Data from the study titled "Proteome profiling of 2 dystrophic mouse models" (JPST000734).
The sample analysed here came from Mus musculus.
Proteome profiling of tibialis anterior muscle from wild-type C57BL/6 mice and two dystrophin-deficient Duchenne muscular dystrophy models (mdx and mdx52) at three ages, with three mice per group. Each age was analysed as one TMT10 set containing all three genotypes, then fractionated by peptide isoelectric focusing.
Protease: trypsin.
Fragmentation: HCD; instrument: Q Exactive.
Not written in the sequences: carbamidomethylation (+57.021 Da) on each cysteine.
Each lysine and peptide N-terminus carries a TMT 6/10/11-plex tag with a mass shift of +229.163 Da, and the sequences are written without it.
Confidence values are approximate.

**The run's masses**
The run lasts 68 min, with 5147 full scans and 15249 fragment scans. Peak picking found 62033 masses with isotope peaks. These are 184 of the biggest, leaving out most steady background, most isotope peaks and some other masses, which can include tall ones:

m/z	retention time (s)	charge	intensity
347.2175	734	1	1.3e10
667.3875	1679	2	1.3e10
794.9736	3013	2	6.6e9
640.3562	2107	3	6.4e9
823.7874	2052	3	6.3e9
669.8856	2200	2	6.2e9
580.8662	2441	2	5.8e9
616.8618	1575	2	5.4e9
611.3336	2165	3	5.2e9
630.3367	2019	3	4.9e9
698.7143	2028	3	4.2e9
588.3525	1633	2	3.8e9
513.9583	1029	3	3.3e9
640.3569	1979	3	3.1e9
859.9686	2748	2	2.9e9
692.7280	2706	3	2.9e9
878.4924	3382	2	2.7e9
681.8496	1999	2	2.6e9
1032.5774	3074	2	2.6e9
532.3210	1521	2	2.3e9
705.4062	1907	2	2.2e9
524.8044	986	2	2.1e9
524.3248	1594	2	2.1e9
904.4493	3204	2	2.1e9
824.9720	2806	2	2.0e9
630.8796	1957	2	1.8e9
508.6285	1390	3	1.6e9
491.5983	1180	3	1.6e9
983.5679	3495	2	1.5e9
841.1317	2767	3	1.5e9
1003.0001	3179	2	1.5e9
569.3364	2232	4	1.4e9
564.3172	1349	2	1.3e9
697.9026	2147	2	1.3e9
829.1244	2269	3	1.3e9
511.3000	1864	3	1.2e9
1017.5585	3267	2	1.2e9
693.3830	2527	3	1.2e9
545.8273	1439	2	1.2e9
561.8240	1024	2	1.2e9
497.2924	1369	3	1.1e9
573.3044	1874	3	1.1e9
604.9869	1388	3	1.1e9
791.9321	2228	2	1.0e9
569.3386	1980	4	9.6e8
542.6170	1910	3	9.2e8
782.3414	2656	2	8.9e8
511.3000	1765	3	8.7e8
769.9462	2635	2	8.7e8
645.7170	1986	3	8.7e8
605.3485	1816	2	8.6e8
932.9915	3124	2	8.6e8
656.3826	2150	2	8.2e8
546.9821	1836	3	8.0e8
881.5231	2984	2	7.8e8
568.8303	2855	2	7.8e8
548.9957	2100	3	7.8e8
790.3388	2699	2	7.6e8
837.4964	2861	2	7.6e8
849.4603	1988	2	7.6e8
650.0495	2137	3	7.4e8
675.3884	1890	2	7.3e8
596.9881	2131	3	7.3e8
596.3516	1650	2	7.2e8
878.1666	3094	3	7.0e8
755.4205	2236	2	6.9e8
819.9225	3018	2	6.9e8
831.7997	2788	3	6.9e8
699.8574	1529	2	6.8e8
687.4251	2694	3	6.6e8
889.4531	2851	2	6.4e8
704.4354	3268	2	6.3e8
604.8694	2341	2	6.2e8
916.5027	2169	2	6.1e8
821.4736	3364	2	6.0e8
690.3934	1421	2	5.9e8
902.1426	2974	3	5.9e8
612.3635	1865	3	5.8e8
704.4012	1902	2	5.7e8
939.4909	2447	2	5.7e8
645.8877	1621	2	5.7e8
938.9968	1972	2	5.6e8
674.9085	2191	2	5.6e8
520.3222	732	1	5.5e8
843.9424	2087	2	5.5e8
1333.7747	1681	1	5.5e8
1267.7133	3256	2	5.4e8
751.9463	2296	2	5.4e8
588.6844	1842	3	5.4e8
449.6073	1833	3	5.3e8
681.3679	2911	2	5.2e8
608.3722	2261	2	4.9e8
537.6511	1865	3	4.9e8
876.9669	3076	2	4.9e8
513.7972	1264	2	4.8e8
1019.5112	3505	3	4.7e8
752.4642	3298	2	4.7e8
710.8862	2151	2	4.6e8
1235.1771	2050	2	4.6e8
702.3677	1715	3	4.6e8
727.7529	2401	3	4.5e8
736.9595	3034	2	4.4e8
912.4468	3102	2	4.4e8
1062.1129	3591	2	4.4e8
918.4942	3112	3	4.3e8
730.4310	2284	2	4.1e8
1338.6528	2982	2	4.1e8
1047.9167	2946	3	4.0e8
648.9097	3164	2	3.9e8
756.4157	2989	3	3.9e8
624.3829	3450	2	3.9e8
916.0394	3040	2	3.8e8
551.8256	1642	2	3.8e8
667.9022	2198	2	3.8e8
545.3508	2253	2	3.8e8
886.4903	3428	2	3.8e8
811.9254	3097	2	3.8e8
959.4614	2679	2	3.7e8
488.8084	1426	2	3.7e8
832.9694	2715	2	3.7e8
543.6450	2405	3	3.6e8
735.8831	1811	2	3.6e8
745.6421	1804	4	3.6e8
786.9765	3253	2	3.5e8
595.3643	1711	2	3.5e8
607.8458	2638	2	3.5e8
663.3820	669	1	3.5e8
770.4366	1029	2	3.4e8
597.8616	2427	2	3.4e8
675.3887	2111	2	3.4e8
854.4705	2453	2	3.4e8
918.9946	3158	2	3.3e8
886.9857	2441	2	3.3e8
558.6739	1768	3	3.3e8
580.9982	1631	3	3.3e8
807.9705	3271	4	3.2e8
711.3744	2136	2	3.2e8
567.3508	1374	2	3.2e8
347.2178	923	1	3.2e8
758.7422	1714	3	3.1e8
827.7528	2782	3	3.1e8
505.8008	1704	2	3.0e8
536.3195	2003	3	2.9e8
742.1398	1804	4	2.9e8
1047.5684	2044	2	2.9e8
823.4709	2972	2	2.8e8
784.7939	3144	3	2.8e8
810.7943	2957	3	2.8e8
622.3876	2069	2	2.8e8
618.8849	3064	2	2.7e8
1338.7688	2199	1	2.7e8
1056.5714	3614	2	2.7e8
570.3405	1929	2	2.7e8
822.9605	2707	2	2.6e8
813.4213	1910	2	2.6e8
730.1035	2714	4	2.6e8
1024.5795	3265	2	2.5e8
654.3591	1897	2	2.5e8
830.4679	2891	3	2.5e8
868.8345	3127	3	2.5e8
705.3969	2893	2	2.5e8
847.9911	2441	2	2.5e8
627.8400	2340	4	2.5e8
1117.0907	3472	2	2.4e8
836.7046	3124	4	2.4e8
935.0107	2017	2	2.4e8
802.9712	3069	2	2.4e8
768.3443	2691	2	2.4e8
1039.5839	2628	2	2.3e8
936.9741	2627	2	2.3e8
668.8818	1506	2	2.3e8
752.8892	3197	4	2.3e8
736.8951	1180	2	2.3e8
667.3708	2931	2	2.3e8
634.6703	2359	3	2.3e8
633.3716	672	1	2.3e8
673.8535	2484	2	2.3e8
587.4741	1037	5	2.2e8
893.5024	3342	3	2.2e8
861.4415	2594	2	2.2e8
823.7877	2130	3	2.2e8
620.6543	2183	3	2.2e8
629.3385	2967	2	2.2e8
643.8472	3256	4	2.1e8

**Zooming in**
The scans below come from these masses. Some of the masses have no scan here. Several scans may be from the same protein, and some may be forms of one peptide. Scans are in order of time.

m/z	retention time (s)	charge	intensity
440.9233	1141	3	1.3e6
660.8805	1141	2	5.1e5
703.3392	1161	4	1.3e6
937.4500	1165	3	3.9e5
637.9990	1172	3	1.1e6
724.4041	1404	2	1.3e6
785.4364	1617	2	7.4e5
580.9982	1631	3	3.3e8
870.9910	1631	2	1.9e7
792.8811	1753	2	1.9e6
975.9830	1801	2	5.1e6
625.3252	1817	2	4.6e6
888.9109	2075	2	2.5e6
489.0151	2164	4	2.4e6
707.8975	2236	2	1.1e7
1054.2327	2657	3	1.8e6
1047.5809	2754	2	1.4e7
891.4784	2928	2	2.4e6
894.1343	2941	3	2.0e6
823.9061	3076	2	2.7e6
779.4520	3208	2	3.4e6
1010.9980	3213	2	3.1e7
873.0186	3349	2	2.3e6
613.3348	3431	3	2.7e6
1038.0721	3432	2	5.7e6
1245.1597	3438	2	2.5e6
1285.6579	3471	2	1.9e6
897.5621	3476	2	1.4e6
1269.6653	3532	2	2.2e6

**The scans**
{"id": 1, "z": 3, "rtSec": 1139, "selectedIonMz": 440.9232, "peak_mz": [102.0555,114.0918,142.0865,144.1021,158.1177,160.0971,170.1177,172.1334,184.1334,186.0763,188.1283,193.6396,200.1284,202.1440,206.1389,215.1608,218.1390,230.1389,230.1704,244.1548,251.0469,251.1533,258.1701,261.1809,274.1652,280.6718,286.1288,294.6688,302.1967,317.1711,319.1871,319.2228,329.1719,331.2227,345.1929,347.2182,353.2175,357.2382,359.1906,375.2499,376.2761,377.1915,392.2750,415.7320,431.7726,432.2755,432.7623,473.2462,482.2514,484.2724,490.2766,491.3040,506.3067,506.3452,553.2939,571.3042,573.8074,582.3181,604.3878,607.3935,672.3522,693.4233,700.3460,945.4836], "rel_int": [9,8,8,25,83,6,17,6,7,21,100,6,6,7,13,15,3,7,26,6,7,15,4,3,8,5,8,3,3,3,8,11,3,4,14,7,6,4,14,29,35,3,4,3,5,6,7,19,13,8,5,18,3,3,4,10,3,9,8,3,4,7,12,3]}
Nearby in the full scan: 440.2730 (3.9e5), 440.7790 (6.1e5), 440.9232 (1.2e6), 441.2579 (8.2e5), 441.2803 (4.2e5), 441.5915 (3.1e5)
Proposed peptides:
- RDSELDK - 99%
Source protein: Protein phosphatase 1B (Ppm1b, P36993)
Peak annotations: imm E 102.06 | b1^2 193.64 | tag ion 230.17 | b2^2 251.15 | b3^2 294.67 | b4^2 359.19 | y1 376.28 | b5^2 415.73 | b6^2 473.25 | b2-NH3 484.27 | y2 491.30 | b3-NH3 571.30 | y3 604.39 | b4-NH3 700.35 | b6 945.48

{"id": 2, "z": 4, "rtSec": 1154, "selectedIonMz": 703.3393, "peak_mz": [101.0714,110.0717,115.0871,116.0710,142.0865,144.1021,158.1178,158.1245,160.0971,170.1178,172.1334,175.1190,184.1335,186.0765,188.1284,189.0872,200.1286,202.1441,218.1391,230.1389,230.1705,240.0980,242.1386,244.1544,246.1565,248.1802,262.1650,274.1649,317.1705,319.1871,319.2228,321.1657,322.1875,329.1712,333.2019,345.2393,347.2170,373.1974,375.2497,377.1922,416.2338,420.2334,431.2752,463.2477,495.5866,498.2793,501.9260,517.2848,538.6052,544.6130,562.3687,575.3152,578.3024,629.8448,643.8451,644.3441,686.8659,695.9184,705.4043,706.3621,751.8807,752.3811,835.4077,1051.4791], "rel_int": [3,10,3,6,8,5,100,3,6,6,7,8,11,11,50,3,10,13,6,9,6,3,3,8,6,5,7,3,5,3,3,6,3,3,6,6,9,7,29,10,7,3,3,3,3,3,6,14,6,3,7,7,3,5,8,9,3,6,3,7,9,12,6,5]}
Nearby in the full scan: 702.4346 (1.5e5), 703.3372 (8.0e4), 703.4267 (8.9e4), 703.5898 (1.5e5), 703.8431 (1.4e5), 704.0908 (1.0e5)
Proposed peptides:
- GETPQPRPGHTDQESEEQQQFR - 99%
Source protein: Calpain-3 (Capn3, Q64691)
Peak annotations: imm Q 101.07 | imm H 110.07 | y1 175.12 | tag ion 230.17 | y2 322.19 | b2 416.23 | b11^3 463.25 | b7^2 498.28 | b3 517.28 | b9^2 575.32 | y4 578.30 | b10^2 643.85 | b10^2+i 644.34 | y5 706.36 | b12^2 751.88 | b12^2+i 752.38 | y6 835.41 | y8 1051.48

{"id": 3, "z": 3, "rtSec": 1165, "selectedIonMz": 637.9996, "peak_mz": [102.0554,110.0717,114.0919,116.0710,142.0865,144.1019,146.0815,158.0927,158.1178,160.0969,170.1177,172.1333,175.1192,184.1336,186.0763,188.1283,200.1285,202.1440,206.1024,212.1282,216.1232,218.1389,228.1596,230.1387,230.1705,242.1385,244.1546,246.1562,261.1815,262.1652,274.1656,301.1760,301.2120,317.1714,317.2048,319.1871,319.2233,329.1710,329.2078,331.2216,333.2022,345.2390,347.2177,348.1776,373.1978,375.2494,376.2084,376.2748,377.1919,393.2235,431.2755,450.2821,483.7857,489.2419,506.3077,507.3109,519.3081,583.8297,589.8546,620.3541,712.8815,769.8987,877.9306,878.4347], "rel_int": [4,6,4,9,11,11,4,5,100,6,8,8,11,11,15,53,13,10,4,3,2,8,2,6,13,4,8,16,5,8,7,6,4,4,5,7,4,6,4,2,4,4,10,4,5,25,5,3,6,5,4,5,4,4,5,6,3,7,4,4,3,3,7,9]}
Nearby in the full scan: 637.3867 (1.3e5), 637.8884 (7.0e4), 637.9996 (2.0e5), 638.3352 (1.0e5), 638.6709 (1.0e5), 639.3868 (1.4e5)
Proposed peptides:
- SYKEAEQENEAR - 90%
Source protein: Formin-like protein 3 (Fmnl3, Q6ZPF4)
Peak annotations: imm E 102.06 | y1-NH3 158.09 | y1 175.12 | tag ion 230.17 | y2 246.16 | b1 317.20 | b4^2 483.79 | y4 489.24 | b5^2 519.31 | b6^2 583.83

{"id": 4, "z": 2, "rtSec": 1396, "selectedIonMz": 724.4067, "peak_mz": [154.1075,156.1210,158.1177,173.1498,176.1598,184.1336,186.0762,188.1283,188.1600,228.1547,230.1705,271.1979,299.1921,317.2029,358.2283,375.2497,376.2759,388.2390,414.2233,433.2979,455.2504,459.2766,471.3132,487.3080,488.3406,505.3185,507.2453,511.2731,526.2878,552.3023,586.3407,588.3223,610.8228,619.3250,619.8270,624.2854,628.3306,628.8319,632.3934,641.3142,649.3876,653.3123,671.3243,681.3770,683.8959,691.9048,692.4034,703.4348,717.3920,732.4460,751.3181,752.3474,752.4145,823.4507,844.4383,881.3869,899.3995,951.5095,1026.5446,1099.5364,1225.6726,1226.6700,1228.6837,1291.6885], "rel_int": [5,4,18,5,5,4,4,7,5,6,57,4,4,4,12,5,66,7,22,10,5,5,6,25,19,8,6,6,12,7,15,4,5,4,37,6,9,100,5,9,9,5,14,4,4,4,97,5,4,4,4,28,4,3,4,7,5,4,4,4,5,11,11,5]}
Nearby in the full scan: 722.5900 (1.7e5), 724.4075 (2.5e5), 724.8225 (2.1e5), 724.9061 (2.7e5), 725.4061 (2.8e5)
Proposed peptides:
- SAAEQGAVEK - 90%
Source protein: Synaptophysin-like protein 2 (Sypl2, O89104)
Peak annotations: tag ion 230.17 | b1 317.20 | y1 376.28 | b2 388.24 | b3 459.28 | y2-H2O 487.31 | y2 505.32 | b4 588.32 | y5 732.45 | b7 844.44

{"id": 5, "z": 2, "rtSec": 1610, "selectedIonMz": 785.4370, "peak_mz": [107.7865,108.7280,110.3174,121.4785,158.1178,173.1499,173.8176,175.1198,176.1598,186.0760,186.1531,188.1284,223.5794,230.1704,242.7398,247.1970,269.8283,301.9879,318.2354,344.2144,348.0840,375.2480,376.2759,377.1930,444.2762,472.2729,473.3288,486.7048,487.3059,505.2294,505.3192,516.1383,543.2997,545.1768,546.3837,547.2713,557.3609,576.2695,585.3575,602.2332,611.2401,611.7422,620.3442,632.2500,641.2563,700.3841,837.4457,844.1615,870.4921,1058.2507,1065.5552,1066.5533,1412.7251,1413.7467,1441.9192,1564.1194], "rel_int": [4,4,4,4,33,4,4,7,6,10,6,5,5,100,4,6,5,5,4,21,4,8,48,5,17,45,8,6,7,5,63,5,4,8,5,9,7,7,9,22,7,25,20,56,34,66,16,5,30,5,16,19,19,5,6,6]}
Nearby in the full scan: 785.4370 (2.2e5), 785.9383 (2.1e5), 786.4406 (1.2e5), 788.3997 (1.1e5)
Proposed peptides:
- NQIDHIDEK - 99%
Source protein: Lumican (Lum, P51885)
Peak annotations: tag ion 230.17 | b1 344.21 | y1 376.28 | a2 444.28 | b2 472.27 | y2-H2O 487.31 | y2 505.32 | a3 557.36 | b3 585.36 | y3 620.34 | b4 700.38 | b5 837.45 | y5 870.49 | b7 1065.56 | b7+i 1066.55

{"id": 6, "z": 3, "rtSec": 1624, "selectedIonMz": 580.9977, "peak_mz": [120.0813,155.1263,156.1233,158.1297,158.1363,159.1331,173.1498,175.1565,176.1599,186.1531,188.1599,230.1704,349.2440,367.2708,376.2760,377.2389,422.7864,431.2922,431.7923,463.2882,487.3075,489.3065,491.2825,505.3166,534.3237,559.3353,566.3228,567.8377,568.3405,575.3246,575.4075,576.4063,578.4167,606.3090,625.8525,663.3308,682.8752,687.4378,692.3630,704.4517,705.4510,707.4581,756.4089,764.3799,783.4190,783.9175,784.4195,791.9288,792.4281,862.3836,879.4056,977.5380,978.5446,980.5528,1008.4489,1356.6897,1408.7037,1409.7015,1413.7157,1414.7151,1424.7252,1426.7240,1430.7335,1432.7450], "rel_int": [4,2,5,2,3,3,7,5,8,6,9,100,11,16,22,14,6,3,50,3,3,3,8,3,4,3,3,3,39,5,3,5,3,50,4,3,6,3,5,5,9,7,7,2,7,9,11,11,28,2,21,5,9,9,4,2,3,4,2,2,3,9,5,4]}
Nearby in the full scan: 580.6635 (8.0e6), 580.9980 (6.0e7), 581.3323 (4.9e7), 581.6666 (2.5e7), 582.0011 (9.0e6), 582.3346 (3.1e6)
Proposed peptides:
- FNDGTDEKK - 99%
Source protein: ATP synthase F(1) complex subunit alpha, mitochondrial (Atp5f1a, Q03265)
Peak annotations: imm F 120.08 | tag ion 230.17 | a1 349.24 | y2^2 367.27 | y1 376.28 | b1 377.24 | y3-H2O^2 422.79 | y3^2 431.79 | a2 463.29 | internal EK 487.31 | y4^2 489.31 | b2 491.28 | y6-H2O^2 559.34 | y6^2 568.34 | precursor-NH3^3 575.32 | b3 606.31 | y7^2 625.85 | b4 663.33 | y8^2 682.88 | b5 764.38 | b6-NH3 862.38 | b6 879.41 | b7 1008.45

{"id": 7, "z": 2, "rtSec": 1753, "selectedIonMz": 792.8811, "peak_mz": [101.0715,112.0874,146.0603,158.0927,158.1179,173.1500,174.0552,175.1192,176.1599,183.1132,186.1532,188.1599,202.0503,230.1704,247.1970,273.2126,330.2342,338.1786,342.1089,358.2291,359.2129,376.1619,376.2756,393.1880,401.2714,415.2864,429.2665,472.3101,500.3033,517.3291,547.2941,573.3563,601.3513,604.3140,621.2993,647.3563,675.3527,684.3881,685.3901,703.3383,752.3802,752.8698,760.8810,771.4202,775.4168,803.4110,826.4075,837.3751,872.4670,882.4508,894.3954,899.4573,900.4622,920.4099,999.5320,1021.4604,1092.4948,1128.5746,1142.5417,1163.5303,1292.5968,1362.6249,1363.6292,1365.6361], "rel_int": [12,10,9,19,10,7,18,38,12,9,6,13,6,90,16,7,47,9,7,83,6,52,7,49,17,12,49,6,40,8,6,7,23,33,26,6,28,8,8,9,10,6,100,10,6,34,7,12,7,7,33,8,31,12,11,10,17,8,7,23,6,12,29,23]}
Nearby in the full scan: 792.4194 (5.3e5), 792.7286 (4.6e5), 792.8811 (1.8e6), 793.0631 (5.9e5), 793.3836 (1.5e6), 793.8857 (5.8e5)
Proposed peptides:
- QAATM(+15.99)SEVEW(+31.99)R - 90%
Source protein: Signal recognition particle subunit SRP68 (Srp68, Q8BMA6)
Peak annotations: imm Q 101.07 | imm R-NH3 112.09 | y1-NH3 158.09 | y1 175.12 | tag ion 230.17 | a1 330.23 | b1 358.23 | y2-NH3 376.16 | y2 393.19 | a2 401.27 | b2 429.27 | a3 472.31 | b3 500.30 | a4 573.36 | b4 601.35 | y4 621.30 | b5-CH4SO 684.39 | precursor-CH4SO^2 760.88 | b6-CH4SO 771.42 | y6 837.38 | b7-CH4SO 900.46 | y7-CH4SO 920.41 | b8-CH4SO 999.53 | y8-CH4SO 1021.46 | y9-CH4SO 1092.49 | b9-CH4SO 1128.57 | y10-CH4SO 1163.53

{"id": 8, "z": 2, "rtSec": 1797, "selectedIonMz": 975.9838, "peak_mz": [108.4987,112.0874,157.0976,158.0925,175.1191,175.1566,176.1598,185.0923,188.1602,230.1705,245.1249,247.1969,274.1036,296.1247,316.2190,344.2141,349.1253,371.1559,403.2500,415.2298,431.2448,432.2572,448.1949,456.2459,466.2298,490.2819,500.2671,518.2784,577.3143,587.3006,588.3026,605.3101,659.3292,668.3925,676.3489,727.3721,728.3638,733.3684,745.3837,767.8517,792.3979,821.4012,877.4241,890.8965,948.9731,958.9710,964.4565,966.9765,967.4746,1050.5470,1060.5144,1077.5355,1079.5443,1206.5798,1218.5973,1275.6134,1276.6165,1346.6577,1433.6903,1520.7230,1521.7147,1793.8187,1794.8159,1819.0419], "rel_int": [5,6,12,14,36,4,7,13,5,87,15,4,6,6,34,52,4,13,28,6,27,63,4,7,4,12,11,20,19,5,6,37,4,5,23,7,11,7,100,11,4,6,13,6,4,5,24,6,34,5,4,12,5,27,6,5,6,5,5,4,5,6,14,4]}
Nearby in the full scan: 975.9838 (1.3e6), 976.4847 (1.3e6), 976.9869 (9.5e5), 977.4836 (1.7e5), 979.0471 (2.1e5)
Proposed peptides:
- NSSSAGSGSLEPSEGLSR - 99%
Source protein: DDB1- and CUL4-associated factor 11 (Dcaf11, Q91VU6)
Peak annotations: imm R-NH3 112.09 | internal PS-CO 157.10 | y1-NH3 158.09 | y1 175.12 | internal PS 185.09 | tag ion 230.17 | y2-NH3 245.12 | internal SEG 274.10 | a1 316.22 | b1 344.21 | internal PSEG 371.16 | a2 403.25 | y4-NH3 415.23 | b2 431.24 | y4 432.26 | a3 490.28 | b3-H2O 500.27 | b3 518.28 | a4 577.31 | b4-H2O 587.30 | b4 605.31 | b5 676.35 | y7-H2O 727.37 | y7-NH3 728.36 | b6 733.37 | y7 745.38 | b8 877.42 | b9 964.46 | precursor-H2O^2 966.98 | precursor-NH3^2 967.47 | b10-NH3 1060.51 | b10 1077.54 | b11 1206.58 | y12 1218.60 | y13 1275.61 | y13+i 1276.62 | y14 1346.66 | y15 1433.69 | y16 1520.72 | y16+i 1521.71

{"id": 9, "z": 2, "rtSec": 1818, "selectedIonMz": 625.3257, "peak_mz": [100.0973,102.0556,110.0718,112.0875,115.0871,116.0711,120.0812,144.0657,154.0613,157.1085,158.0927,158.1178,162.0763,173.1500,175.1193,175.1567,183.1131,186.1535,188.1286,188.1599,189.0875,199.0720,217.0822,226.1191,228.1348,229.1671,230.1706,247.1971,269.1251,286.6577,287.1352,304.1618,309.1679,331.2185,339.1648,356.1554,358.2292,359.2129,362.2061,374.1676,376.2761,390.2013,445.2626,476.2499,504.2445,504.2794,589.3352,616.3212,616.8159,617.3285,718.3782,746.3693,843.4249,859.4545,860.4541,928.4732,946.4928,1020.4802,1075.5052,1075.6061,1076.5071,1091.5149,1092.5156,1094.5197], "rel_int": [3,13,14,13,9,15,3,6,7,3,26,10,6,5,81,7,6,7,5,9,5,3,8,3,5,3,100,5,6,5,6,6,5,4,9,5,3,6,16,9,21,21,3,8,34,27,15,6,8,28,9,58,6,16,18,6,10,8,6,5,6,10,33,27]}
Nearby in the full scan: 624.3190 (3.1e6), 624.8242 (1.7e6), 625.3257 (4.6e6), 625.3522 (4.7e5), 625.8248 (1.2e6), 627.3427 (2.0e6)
Proposed peptides:
- CNLELSER - 99%
Source protein: Myomegalin (Pde4dip, Q80YT7)
Peak annotations: imm E 102.06 | imm R-NH3 112.09 | y1-H2O 157.11 | y1-NH3 158.09 | y1 175.12 | internal SE-CO 189.09 | internal SE-H2O 199.07 | internal SE 217.08 | internal NL 228.13 | tag ion 230.17 | y2-NH3 287.14 | y2 304.16 | a1 362.21 | y3-NH3 374.17 | b1 390.20 | a2 476.25 | b2 504.24 | y4 504.28 | a3 589.34 | precursor-H2O^2 616.32 | precursor-NH3^2 616.82 | b3 617.33 | a4 718.38 | b4 746.37 | y7-NH3 843.42 | b5 859.45 | y7 860.45 | b6-H2O 928.47 | b6 946.49

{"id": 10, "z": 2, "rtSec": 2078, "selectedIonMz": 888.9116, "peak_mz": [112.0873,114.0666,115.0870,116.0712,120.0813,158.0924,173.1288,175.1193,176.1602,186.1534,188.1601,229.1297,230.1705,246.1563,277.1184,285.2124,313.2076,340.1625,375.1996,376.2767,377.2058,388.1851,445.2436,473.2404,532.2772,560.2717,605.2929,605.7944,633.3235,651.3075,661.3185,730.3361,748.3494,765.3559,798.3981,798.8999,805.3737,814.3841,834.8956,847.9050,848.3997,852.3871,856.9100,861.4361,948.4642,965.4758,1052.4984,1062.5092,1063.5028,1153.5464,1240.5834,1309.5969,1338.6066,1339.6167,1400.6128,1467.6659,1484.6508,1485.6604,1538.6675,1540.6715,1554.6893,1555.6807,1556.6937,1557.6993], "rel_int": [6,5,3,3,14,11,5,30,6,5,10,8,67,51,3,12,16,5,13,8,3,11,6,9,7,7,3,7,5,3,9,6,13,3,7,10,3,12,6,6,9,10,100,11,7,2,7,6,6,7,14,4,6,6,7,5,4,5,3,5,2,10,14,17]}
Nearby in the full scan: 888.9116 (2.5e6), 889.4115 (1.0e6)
Proposed peptides:
- M(+15.99)CSTSISNFEEAR - 99%
Source protein: Protein GUCD1 (Gucd1, Q8BZI6)
Peak annotations: imm R-NH3 112.09 | imm F 120.08 | y1-NH3 158.09 | y1 175.12 | y2-NH3 229.13 | tag ion 230.17 | y2 246.16 | y3 375.20 | b1 377.21 | b2-CH4SO 473.24 | b3-CH4SO 560.27 | y5 651.31 | b4-CH4SO 661.32 | b5-CH4SO 748.35 | y6 765.36 | y7 852.39 | precursor-CH4SO^2 856.91 | b6-CH4SO 861.44 | b7-CH4SO 948.46 | y8 965.48 | y9 1052.50 | b8-CH4SO 1062.51 | y10 1153.55 | y11 1240.58 | y12 1400.61 | b11-CH4SO 1467.67

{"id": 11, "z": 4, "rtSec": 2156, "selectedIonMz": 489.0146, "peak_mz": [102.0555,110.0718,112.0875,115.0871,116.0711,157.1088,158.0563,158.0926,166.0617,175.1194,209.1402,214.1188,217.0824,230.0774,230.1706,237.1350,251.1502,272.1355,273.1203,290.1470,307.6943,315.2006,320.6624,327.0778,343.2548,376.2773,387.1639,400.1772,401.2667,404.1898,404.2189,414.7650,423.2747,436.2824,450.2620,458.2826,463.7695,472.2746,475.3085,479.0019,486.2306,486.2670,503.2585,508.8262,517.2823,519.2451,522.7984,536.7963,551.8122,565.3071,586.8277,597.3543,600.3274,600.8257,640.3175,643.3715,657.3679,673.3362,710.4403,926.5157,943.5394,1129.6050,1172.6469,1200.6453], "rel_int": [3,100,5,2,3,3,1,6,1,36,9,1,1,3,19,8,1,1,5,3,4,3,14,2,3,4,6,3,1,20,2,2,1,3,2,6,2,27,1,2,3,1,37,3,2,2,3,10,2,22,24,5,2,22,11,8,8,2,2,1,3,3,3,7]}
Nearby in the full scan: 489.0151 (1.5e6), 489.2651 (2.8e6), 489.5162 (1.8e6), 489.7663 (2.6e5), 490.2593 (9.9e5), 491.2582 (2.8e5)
Proposed peptides:
- IDRLTDEGAIHVNDR - 99%
Source protein: SEC24 homolog B, COPII coat complex component (Sec24b, Q80ZX0)
Peak annotations: imm E 102.06 | imm H 110.07 | imm R-NH3 112.09 | y1-H2O 157.11 | y1-NH3 158.09 | y1 175.12 | internal HV-CO 209.14 | internal VN 214.12 | internal TD 217.08 | internal ND 230.08 | tag ion 230.17 | internal HV 237.14 | internal IH 251.15 | y2-H2O 272.14 | y2-NH3 273.12 | y2 290.15 | b3^2 307.69 | y5^2 320.66 | b1 343.25 | y3-NH3 387.16 | y3 404.19 | b5^2 414.77 | b2 458.28 | b6^2 472.27 | y4-NH3 486.23 | internal DRLT 486.27 | y4 503.26 | b7^2 536.80 | b8^2 565.31 | b3-NH3 597.35 | b9^2 600.83 | y5 640.32 | b10^2 657.37 | b4-NH3 710.44 | b6-NH3 926.52 | b6 943.54 | b8 1129.61 | a9 1172.65 | b9 1200.65

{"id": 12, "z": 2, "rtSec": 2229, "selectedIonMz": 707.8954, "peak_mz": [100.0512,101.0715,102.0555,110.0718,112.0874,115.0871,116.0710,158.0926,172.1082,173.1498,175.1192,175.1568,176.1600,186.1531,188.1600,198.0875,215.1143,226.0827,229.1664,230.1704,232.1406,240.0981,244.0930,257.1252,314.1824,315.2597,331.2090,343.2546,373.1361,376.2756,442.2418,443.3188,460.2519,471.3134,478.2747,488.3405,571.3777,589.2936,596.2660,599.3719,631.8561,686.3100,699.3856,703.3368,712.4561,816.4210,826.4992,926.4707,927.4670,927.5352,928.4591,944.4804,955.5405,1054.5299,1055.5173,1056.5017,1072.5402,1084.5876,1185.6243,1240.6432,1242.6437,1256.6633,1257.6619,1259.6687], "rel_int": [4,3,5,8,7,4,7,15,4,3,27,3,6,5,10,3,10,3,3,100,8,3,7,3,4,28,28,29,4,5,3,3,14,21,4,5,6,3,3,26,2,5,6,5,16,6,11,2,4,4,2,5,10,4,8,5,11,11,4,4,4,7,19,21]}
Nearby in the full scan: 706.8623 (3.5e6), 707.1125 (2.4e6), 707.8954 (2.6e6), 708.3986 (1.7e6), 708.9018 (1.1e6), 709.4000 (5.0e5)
Proposed peptides:
- IQQLNEEVGR - 99%
Source protein: Nucleoprotein TPR (Tpr, F6ZDS4)
Peak annotations: imm Q 101.07 | imm E 102.06 | imm R-NH3 112.09 | y1-NH3 158.09 | y1 175.12 | y2-NH3 215.11 | internal NE-H2O 226.08 | tag ion 230.17 | y2 232.14 | internal NE 244.09 | internal QQ 257.13 | y3-NH3 314.18 | a1 315.26 | y3 331.21 | b1 343.25 | internal NEE 373.14 | y4-H2O 442.24 | a2 443.32 | y4 460.25 | b2 471.31 | a3 571.38 | y5 589.29 | b3 599.37 | y6-NH3 686.31 | precursor-NH3^2 699.39 | y6 703.34 | b4 712.46 | y7 816.42 | b5 826.50 | y8-H2O 926.47 | y8 944.48 | b6 955.54 | y9-H2O 1054.53 | y9-NH3 1055.52 | y9 1072.54 | b7 1084.59

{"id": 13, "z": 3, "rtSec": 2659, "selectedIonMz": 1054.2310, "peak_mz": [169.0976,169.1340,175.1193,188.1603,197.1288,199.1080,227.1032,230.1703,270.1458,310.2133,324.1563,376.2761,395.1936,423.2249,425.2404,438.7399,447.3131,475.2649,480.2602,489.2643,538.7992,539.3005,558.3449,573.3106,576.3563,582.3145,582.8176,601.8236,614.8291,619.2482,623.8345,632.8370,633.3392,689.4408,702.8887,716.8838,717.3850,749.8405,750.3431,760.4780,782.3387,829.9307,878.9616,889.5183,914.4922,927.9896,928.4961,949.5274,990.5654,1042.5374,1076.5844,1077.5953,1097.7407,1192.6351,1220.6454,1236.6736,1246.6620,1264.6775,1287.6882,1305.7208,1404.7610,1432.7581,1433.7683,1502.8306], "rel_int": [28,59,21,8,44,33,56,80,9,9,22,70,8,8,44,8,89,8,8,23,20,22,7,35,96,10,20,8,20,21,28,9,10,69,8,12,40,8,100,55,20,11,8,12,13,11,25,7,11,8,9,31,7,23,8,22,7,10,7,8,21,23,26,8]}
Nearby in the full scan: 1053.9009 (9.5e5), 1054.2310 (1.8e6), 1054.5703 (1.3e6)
Proposed peptides:
- RSSTSQTVSTPAPEPVIDSTEAIEAK selected as M+1 - 99%
Source protein: Nucleoprotein TPR (Tpr, F6ZDS4)
Peak annotations: internal PA 169.10 | internal PV-CO 169.13 | internal PV 197.13 | internal TP 199.11 | internal PE 227.10 | tag ion 230.17 | internal TPA 270.15 | internal PVI 310.21 | internal PEP 324.16 | y1 376.28 | internal PAPE 395.19 | internal PEPV 423.22 | internal PVID 425.24 | b6^2 438.74 | y2 447.31 | b7-H2O^2 480.26 | b7^2 489.26 | b8^2 538.80 | y8^2 539.30 | y3-H2O 558.34 | b9-H2O^2 573.31 | y3 576.36 | b9^2 582.31 | b9^2+i 582.82 | b10-H2O^2 623.83 | b10^2 632.84 | b10^2+i 633.34 | y4 689.44 | y11^2 702.89 | b12^2 716.88 | b12^2+i 717.39 | y5 760.48 | b14^2 829.93 | y6 889.52 | b16^2 927.99 | b16^2+i 928.50 | y7 990.57 | b8 1076.58 | y8 1077.60 | y9 1192.64 | a10 1236.67 | b10-H2O 1246.66 | b10 1264.68 | y10-H2O 1287.69 | y10 1305.72 | a12 1404.76 | b12 1432.76 | b12+i 1433.77

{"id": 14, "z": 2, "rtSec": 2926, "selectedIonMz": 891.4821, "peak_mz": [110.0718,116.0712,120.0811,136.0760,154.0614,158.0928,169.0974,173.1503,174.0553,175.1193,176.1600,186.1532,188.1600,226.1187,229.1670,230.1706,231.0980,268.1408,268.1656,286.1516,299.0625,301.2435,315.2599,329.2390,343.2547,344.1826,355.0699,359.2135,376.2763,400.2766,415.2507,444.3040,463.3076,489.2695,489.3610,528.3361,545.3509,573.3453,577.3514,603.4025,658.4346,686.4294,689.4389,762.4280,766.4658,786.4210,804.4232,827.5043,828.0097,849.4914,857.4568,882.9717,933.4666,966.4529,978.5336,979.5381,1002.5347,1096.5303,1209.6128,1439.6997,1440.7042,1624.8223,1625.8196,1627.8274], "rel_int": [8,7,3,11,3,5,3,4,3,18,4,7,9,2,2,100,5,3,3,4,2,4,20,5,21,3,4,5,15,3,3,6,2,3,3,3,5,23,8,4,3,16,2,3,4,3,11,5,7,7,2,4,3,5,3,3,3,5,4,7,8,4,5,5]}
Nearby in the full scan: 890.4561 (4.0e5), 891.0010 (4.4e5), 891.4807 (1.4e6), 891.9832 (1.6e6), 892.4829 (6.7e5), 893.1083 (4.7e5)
Proposed peptides:
- ITEIYEGTSE(+14.02)IQR - 80%
- anything else - 20%
Source protein: Short-chain specific acyl-CoA dehydrogenase, mitochondrial (Acads, Q07417), if the peptide is right
Peak annotations: imm Y 136.08 | y1-NH3 158.09 | y1 175.12 | tag ion 230.17 | y2-NH3 286.15 | a1 315.26 | b1 343.25 | internal TEI 344.18 | b2 444.30 | a3 545.35 | b3 573.35 | a4 658.43 | b4 686.43 | y7 804.42 | b5 849.49 | precursor-NH3^2 882.97 | y8 933.47 | b6 978.53 | b6+i 979.54 | y9 1096.53 | y10 1209.61 | y12 1439.70 | y12+i 1440.70

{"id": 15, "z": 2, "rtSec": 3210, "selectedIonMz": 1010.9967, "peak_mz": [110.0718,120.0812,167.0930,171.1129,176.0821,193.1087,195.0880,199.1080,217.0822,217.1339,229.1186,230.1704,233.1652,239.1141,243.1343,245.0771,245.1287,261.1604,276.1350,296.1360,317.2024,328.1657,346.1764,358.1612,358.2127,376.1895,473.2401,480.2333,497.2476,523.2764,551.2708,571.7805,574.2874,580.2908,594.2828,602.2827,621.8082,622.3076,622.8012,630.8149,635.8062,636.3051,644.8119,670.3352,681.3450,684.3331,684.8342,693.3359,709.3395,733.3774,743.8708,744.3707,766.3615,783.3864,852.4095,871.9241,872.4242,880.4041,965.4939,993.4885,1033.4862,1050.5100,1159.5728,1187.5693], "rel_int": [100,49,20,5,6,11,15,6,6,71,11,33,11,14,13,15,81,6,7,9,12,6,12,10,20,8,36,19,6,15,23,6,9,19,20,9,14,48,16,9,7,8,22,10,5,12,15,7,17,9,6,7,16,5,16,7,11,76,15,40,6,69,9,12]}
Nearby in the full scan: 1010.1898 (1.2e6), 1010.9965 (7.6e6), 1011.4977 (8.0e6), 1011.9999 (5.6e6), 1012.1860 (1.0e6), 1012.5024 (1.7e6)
Proposed peptides:
- SM(+31.99)AASGNLGHTPFLDEL - 90%
Source protein: Cytochrome b-c1 complex subunit 2, mitochondrial (Uqcrc2, Q9DB77)
Peak annotations: imm H 110.07 | imm F 120.08 | internal GH-CO 167.09 | internal LG 171.11 | internal GH 195.09 | internal TP 199.11 | internal DE-CO 217.08 | internal PF-CO 217.13 | internal LD 229.12 | tag ion 230.17 | internal FL-CO 233.17 | internal HT 239.11 | y2-H2O 243.13 | internal DE 245.08 | internal PF 245.13 | internal FL 261.16 | internal GHT 296.14 | b1 317.20 | internal TPF-H2O 328.17 | internal TPF 346.18 | y3-H2O 358.16 | internal PFL 358.21 | internal FLD 376.19 | internal PFLD 473.24 | b2 480.23 | a3 523.28 | b3 551.27 | b10^2 594.28 | internal PFLDE 602.28 | b4 622.31 | b11-H2O^2 635.81 | b11-NH3^2 636.31 | b11^2 644.81 | a5 681.35 | b12-H2O^2 684.33 | b12-H2O^2+i 684.83 | b12^2 693.34 | b5 709.34 | y6 733.38 | b6 766.36 | a7 852.41 | b15-H2O^2 871.92 | b15-H2O^2+i 872.42 | b7 880.40 | a8 965.49 | b8 993.49 | b9-NH3 1033.49 | b9 1050.51 | a10 1159.57 | b10 1187.57

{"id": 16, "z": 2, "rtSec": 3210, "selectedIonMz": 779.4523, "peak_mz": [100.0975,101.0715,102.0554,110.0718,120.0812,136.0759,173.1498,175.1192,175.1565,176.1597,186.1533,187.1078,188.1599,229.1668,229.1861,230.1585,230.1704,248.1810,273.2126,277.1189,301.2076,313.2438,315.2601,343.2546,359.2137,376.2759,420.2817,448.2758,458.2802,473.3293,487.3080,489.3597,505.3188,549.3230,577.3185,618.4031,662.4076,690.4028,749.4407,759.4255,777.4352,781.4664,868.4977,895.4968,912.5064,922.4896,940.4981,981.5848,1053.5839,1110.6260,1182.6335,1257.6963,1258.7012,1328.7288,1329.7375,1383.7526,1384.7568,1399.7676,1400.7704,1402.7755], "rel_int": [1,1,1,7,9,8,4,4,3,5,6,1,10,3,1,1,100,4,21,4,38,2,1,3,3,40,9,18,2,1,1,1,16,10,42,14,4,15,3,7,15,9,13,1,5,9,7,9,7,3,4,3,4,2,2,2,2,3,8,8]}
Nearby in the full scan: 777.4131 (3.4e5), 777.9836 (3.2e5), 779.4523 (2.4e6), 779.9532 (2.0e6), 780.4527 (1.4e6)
Proposed peptides:
- AFELSYLEK - 99%
Source protein: FH1/FH2 domain-containing protein 3 (Fhod3, Q76LL6)
Peak annotations: imm E 102.06 | imm F 120.08 | imm Y 136.08 | tag ion 230.17 | a1 273.21 | internal FE 277.12 | b1 301.21 | y1 376.28 | a2 420.28 | b2 448.28 | y2-H2O 487.31 | y2 505.32 | a3 549.32 | b3 577.32 | y3 618.40 | a4 662.41 | b4 690.40 | a5 749.44 | b5-H2O 759.43 | b5 777.44 | y4 781.47 | y5 868.50 | a6 912.51 | b6-H2O 922.49 | b6 940.50 | y6 981.58 | b7 1053.58 | y7 1110.63 | b8 1182.63 | y8 1257.70 | y8+i 1258.70

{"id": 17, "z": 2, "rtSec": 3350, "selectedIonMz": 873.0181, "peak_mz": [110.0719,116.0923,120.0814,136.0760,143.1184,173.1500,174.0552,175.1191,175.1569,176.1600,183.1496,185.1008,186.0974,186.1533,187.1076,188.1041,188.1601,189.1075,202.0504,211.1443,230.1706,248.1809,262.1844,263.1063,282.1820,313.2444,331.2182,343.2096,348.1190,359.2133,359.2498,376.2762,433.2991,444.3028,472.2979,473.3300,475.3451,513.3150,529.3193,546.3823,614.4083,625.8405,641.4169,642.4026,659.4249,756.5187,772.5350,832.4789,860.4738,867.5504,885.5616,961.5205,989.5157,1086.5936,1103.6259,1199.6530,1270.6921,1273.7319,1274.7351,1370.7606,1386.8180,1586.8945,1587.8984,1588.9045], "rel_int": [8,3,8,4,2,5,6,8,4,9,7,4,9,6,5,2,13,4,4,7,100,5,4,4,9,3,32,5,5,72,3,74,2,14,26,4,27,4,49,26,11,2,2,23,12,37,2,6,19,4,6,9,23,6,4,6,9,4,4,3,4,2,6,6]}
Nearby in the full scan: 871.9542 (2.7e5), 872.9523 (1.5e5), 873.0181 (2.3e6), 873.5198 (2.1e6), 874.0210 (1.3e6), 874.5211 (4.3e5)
Proposed peptides:
- ELGIW(+31.99)EPLAVK - 90%
Source protein: T-complex protein 1 subunit gamma (Cct3, P80318)
Peak annotations: internal PL-CO 183.15 | internal PL 211.14 | tag ion 230.17 | internal PLA 282.18 | a1 331.22 | internal W(+31.99)E 348.12 | b1 359.21 | y1-NH3 359.25 | y1 376.28 | a2 444.30 | b2 472.30 | y2 475.35 | b3 529.32 | y3 546.38 | a4 614.41 | b4 642.40 | y5 756.52 | a5 832.48 | b5 860.47 | y6-H2O 867.55 | y6 885.56 | a6 961.52 | b6 989.52 | y7 1103.63 | b8 1199.65 | b9 1270.69 | y9 1273.73 | y9+i 1274.74 | y10 1386.82

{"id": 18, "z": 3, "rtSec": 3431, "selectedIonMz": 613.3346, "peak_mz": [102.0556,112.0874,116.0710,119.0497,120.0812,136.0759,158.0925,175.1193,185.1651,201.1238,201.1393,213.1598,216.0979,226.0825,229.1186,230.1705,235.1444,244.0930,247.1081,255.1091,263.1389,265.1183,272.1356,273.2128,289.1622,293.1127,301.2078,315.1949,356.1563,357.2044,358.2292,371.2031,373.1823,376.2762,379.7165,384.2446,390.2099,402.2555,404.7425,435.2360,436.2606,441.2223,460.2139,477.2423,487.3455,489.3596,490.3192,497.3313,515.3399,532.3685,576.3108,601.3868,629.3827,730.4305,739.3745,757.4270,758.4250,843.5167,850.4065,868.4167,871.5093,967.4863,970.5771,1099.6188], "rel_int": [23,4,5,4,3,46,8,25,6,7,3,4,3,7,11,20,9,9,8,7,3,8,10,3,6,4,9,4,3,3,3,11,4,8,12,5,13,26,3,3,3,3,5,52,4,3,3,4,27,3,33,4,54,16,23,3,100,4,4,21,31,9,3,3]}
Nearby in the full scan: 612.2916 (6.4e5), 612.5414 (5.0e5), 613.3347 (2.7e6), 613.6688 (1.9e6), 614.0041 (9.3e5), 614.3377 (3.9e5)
Proposed peptides:
- ATLNELVEYVSTNR - 99%
Source protein: Serine/threonine-protein phosphatase 2A 56 kDa regulatory subunit alpha isoform (Ppp2r5a, Q6PD03)
Peak annotations: imm E 102.06 | imm R-NH3 112.09 | imm Y 136.08 | y1-NH3 158.09 | y1 175.12 | internal LV-CO 185.17 | internal VE-CO 201.12 | internal LV 213.16 | internal TN 216.10 | internal NE-H2O 226.08 | internal VE 229.12 | tag ion 230.17 | internal YV-CO 235.14 | internal NE 244.09 | internal YV 263.14 | internal EY-CO 265.12 | y2-NH3 272.14 | a1 273.21 | y2 289.16 | internal EY 293.11 | b1 301.21 | y3-NH3 373.18 | b2-H2O 384.24 | y3 390.21 | b2 402.26 | y4-NH3 460.21 | y4 477.24 | a3 487.35 | b3-H2O 497.33 | b3 515.34 | y5 576.31 | a4 601.39 | b4 629.38 | a5 730.43 | y6 739.37 | b5 758.43 | a6 843.52 | y7-H2O 850.41 | y7 868.42 | b6 871.51 | y8 967.49 | b7 970.58 | b8 1099.62

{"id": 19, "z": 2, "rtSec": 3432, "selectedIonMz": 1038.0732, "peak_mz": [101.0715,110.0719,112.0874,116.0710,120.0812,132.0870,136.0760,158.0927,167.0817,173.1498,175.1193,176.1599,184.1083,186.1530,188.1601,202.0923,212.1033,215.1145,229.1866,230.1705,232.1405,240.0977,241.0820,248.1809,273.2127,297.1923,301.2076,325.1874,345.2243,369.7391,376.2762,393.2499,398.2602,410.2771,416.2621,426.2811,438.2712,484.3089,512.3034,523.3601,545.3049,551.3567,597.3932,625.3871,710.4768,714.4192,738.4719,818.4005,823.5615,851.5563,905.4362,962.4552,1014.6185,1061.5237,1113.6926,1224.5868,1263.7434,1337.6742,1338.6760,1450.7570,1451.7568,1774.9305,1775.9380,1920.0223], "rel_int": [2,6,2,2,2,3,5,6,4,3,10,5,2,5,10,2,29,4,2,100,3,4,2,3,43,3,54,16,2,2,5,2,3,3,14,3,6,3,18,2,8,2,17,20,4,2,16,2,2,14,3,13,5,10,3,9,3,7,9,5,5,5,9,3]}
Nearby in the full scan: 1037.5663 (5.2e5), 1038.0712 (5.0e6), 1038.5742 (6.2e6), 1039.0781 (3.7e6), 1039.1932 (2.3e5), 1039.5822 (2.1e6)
Proposed peptides:
- APNILLYVGSGSEEALGR - 99%
Source protein: Biotin--protein ligase (Hlcs, Q920N2)
Peak annotations: imm R-NH3 112.09 | imm Y 136.08 | y1-NH3 158.09 | y1 175.12 | internal PN-CO 184.11 | internal PN 212.10 | y2-NH3 215.11 | tag ion 230.17 | y2 232.14 | a1 273.21 | b1 301.21 | internal PNI 325.19 | y3 345.22 | b2 398.26 | y4 416.26 | internal PNIL 438.27 | a3 484.31 | b3 512.30 | y5 545.30 | internal PNILL 551.36 | a4 597.39 | b4 625.39 | a5 710.48 | internal PNILLY 714.42 | b5 738.47 | y8 818.40 | a6 823.56 | b6 851.56 | y9 905.44 | y10 962.46 | b7 1014.62 | y11 1061.52 | b8 1113.69 | y12 1224.59 | y13 1337.67 | y13+i 1338.68 | y14 1450.76 | y14+i 1451.76 | y17 1774.93 | y17+i 1775.94

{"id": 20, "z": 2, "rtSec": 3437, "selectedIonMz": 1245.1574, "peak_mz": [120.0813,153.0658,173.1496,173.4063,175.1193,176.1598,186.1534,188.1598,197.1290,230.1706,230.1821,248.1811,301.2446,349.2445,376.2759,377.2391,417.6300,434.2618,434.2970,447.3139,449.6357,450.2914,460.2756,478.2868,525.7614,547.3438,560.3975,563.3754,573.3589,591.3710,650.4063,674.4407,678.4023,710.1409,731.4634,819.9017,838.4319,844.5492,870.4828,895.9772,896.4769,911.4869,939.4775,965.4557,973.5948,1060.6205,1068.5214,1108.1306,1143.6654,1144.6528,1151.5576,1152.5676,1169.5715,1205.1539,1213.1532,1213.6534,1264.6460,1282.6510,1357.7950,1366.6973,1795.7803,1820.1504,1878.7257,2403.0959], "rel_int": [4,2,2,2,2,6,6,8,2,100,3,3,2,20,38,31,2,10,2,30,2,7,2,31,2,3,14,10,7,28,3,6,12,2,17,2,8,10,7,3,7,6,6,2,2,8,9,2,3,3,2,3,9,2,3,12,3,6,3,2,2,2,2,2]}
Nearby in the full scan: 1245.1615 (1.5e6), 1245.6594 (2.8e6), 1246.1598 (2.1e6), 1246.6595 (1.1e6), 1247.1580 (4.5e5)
Proposed peptides:
- FTLSCTETLM(+15.99)SELGNIAK - 99%
Source protein: Guanine deaminase (Gda, Q9R111)
Peak annotations: imm F 120.08 | tag ion 230.17 | a1 349.24 | y1 376.28 | b1 377.24 | y2 447.31 | a2 450.29 | b2-H2O 460.28 | b2 478.29 | y3 560.40 | a3 563.38 | b3-H2O 573.36 | b3 591.37 | a4 650.41 | y4 674.44 | b4 678.40 | y5 731.46 | b5 838.43 | y6 844.55 | a6 911.49 | b6 939.48 | y7 973.59 | y8 1060.62 | b7 1068.52 | y9-CH4SO 1143.67 | b8-H2O 1151.56 | b8-H2O+i 1152.57 | b8 1169.57 | precursor-CH4SO^2 1213.15 | b9-H2O 1264.65 | b9 1282.65 | y11-CH4SO 1357.80

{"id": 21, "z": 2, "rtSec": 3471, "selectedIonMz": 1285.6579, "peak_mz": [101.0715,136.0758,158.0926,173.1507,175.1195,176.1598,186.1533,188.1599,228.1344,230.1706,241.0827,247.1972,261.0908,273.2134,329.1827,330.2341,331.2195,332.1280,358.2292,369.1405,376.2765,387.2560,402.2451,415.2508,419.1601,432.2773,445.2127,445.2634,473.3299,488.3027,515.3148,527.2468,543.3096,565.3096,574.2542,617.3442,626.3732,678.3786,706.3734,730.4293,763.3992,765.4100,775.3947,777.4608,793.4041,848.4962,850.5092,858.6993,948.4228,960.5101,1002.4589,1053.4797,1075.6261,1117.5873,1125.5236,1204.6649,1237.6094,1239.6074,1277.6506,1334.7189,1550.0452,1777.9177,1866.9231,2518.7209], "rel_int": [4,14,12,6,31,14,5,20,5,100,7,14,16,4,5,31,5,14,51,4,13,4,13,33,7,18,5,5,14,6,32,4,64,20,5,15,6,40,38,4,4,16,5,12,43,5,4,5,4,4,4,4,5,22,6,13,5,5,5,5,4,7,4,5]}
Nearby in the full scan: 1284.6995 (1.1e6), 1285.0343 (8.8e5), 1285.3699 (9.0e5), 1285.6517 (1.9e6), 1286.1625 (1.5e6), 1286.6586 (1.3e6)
Proposed peptides:
- QGQYSPM(+31.99)AIEEQVAVIYAGVR - 90%
Source protein: ATP synthase F(1) complex subunit alpha, mitochondrial (Atp5f1a, Q03265)
Peak annotations: imm Q 101.07 | imm Y 136.08 | y1-NH3 158.09 | y1 175.12 | internal QV 228.13 | tag ion 230.17 | internal PM(+31.99) 261.09 | a1 330.23 | internal PM(+31.99)A 332.13 | b1 358.23 | a2 387.26 | y4 402.25 | b2 415.25 | internal SPM(+31.99)A 419.16 | internal PM(+31.99)AI 445.21 | a3 515.31 | b3 543.31 | y5 565.31 | internal PM(+31.99)AIE 574.25 | a4 678.38 | b4 706.37 | a5 765.41 | b5-H2O 775.39 | y7 777.46 | b5 793.40 | y8 848.50 | b7 1053.48 | y10 1075.63 | y11 1204.66 | b9 1237.61 | y16 1777.92

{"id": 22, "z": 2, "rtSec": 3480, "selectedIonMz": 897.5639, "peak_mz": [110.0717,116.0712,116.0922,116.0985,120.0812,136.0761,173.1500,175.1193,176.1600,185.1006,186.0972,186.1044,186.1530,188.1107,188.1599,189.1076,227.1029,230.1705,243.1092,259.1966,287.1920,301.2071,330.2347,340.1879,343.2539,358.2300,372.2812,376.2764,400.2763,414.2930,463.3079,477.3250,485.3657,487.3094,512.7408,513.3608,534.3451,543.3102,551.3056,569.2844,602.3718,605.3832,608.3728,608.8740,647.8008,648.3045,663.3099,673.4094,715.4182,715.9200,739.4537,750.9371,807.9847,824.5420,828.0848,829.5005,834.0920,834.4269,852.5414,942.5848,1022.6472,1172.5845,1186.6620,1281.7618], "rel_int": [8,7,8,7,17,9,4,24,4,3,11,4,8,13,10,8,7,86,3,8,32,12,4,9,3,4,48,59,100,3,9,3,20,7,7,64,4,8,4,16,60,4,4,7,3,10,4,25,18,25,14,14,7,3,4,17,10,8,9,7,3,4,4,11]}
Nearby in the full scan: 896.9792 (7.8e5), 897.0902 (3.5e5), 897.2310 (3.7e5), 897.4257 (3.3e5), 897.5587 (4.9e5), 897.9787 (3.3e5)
Proposed peptides:
- GLIPQ(+0.98)LIGVAPEK - 65%
- GLLPQ(+0.98)LLGVAPEK - 30%
The sequence fits with Ile and with Leu.
Source protein: Electrogenic aspartate/glutamate antiporter SLC25A12, mitochondrial (Slc25a12, Q8BH59) (or a close relative)
Peak annotations under the best match: internal PQ(+0.98) 227.10 | tag ion 230.17 | a1 259.20 | b1 287.19 | internal IPQ(+0.98) 340.19 | a2 372.28 | y1 376.28 | b2 400.28 | a3 485.37 | y2-H2O 487.31 | b3 513.36 | y3 602.37 | y4 673.41 | b5 739.45 | a6 824.54 | y6 829.50 | b6 852.54 | y7 942.58 | b8 1022.65 | y10 1281.76

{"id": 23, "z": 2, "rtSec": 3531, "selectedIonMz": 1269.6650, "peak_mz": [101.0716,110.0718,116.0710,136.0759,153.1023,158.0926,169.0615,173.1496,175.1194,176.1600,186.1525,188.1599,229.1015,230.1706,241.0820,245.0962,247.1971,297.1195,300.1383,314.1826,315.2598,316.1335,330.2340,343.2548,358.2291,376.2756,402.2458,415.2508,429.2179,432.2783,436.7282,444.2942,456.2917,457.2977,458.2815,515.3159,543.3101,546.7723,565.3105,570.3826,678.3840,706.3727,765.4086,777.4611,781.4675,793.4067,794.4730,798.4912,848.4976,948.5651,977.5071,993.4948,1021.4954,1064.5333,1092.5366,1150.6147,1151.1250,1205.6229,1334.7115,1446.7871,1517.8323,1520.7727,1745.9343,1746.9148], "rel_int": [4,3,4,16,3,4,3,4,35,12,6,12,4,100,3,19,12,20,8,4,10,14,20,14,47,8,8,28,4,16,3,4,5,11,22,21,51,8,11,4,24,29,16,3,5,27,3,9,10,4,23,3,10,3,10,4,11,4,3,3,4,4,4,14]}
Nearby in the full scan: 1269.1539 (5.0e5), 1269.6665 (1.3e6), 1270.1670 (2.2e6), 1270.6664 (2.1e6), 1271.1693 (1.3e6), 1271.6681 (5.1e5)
Compared with scan 21, the neutral mass is about 31.99 Da lighter. Shared peaks include that scan's b3, b4, b5, y1, y4, y5, y7 and y8. Shifted by that mass: that scan's b7 to 1021.50, b9 to 1205.62, y16 to 1745.93.
Proposed peptides:
- QGQYSPMAIEEQVAVIYAGVR - 99%
Source protein: ATP synthase F(1) complex subunit alpha, mitochondrial (Atp5f1a, Q03265)
Peak annotations: imm Q 101.07 | imm Y 136.08 | y1-NH3 158.09 | y1 175.12 | internal PM 229.10 | tag ion 230.17 | internal PMA 300.14 | y3-NH3 314.18 | internal SPM 316.13 | a1 330.23 | b1 358.23 | y4 402.25 | b2 415.25 | a3 515.32 | b3 543.31 | y5 565.31 | b4 706.37 | a5 765.41 | y7 777.46 | b5 793.41 | y8 848.50 | b7 1021.50 | a8 1064.53 | b8 1092.54 | b9 1205.62 | y13 1446.79 | y14 1517.83 | y16 1745.93

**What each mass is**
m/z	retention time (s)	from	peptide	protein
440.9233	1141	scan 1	RDSELDK	Ppm1b
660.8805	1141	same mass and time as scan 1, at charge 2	RDSELDK	Ppm1b
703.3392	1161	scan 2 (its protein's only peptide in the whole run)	GETPQPRPGHTDQESEEQQQFR	Capn3 (rests on one peptide)
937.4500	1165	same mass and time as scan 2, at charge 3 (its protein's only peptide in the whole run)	GETPQPRPGHTDQESEEQQQFR	Capn3 (rests on one peptide)
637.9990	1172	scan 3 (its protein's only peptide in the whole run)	SYKEAEQENEAR	Fmnl3 (rests on one peptide)
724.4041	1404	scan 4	SAAEQGAVEK	Sypl2
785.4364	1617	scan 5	NQIDHIDEK	Lum
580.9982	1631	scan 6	FNDGTDEKK	Atp5f1a
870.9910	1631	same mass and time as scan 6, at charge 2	FNDGTDEKK	Atp5f1a
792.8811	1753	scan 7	QAATM(+15.99)SEVEW(+31.99)R	Srp68
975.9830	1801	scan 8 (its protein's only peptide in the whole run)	NSSSAGSGSLEPSEGLSR	Dcaf11 (rests on one peptide)
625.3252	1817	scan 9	CNLELSER	Pde4dip
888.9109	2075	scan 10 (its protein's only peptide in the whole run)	M(+15.99)CSTSISNFEEAR	Gucd1 (rests on one peptide)
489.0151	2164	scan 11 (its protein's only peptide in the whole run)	IDRLTDEGAIHVNDR	Sec24b (rests on one peptide)
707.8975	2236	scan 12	IQQLNEEVGR	Tpr
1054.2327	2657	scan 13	RSSTSQTVSTPAPEPVIDSTEAIEAK selected as M+1	Tpr
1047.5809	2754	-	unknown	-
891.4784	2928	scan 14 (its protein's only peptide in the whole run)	ITEIYEGTSE(+14.02)IQR (uncertain)	Acads, if the peptide is right (rests on one peptide)
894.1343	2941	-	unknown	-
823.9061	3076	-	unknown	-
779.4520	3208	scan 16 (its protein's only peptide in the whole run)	AFELSYLEK	Fhod3 (rests on one peptide)
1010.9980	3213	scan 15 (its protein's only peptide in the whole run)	SM(+31.99)AASGNLGHTPFLDEL	Uqcrc2 (rests on one peptide)
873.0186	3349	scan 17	ELGIW(+31.99)EPLAVK	Cct3
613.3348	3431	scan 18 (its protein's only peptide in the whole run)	ATLNELVEYVSTNR	Ppp2r5a (rests on one peptide)
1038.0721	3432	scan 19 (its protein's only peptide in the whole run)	APNILLYVGSGSEEALGR	Hlcs (rests on one peptide)
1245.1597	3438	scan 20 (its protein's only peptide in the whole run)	FTLSCTETLM(+15.99)SELGNIAK	Gda (rests on one peptide)
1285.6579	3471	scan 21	QGQYSPM(+31.99)AIEEQVAVIYAGVR	Atp5f1a
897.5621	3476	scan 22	GLIPQ(+0.98)LIGVAPEK (I or L uncertain)	Slc25a12 (or a close relative)
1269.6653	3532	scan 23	QGQYSPMAIEEQVAVIYAGVR	Atp5f1a

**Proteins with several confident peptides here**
- Scans 6, 21 and 23: 2 peptides of ATP synthase F(1) complex subunit alpha, mitochondrial (Atp5f1a, Q03265). These scans cover residues 232-240 and 473-493 of its 553 residues.
- Scans 12 and 13: 2 peptides of Nucleoprotein TPR (Tpr, F6ZDS4). These scans cover residues 718-743 and 1442-1451 of its 2431 residues.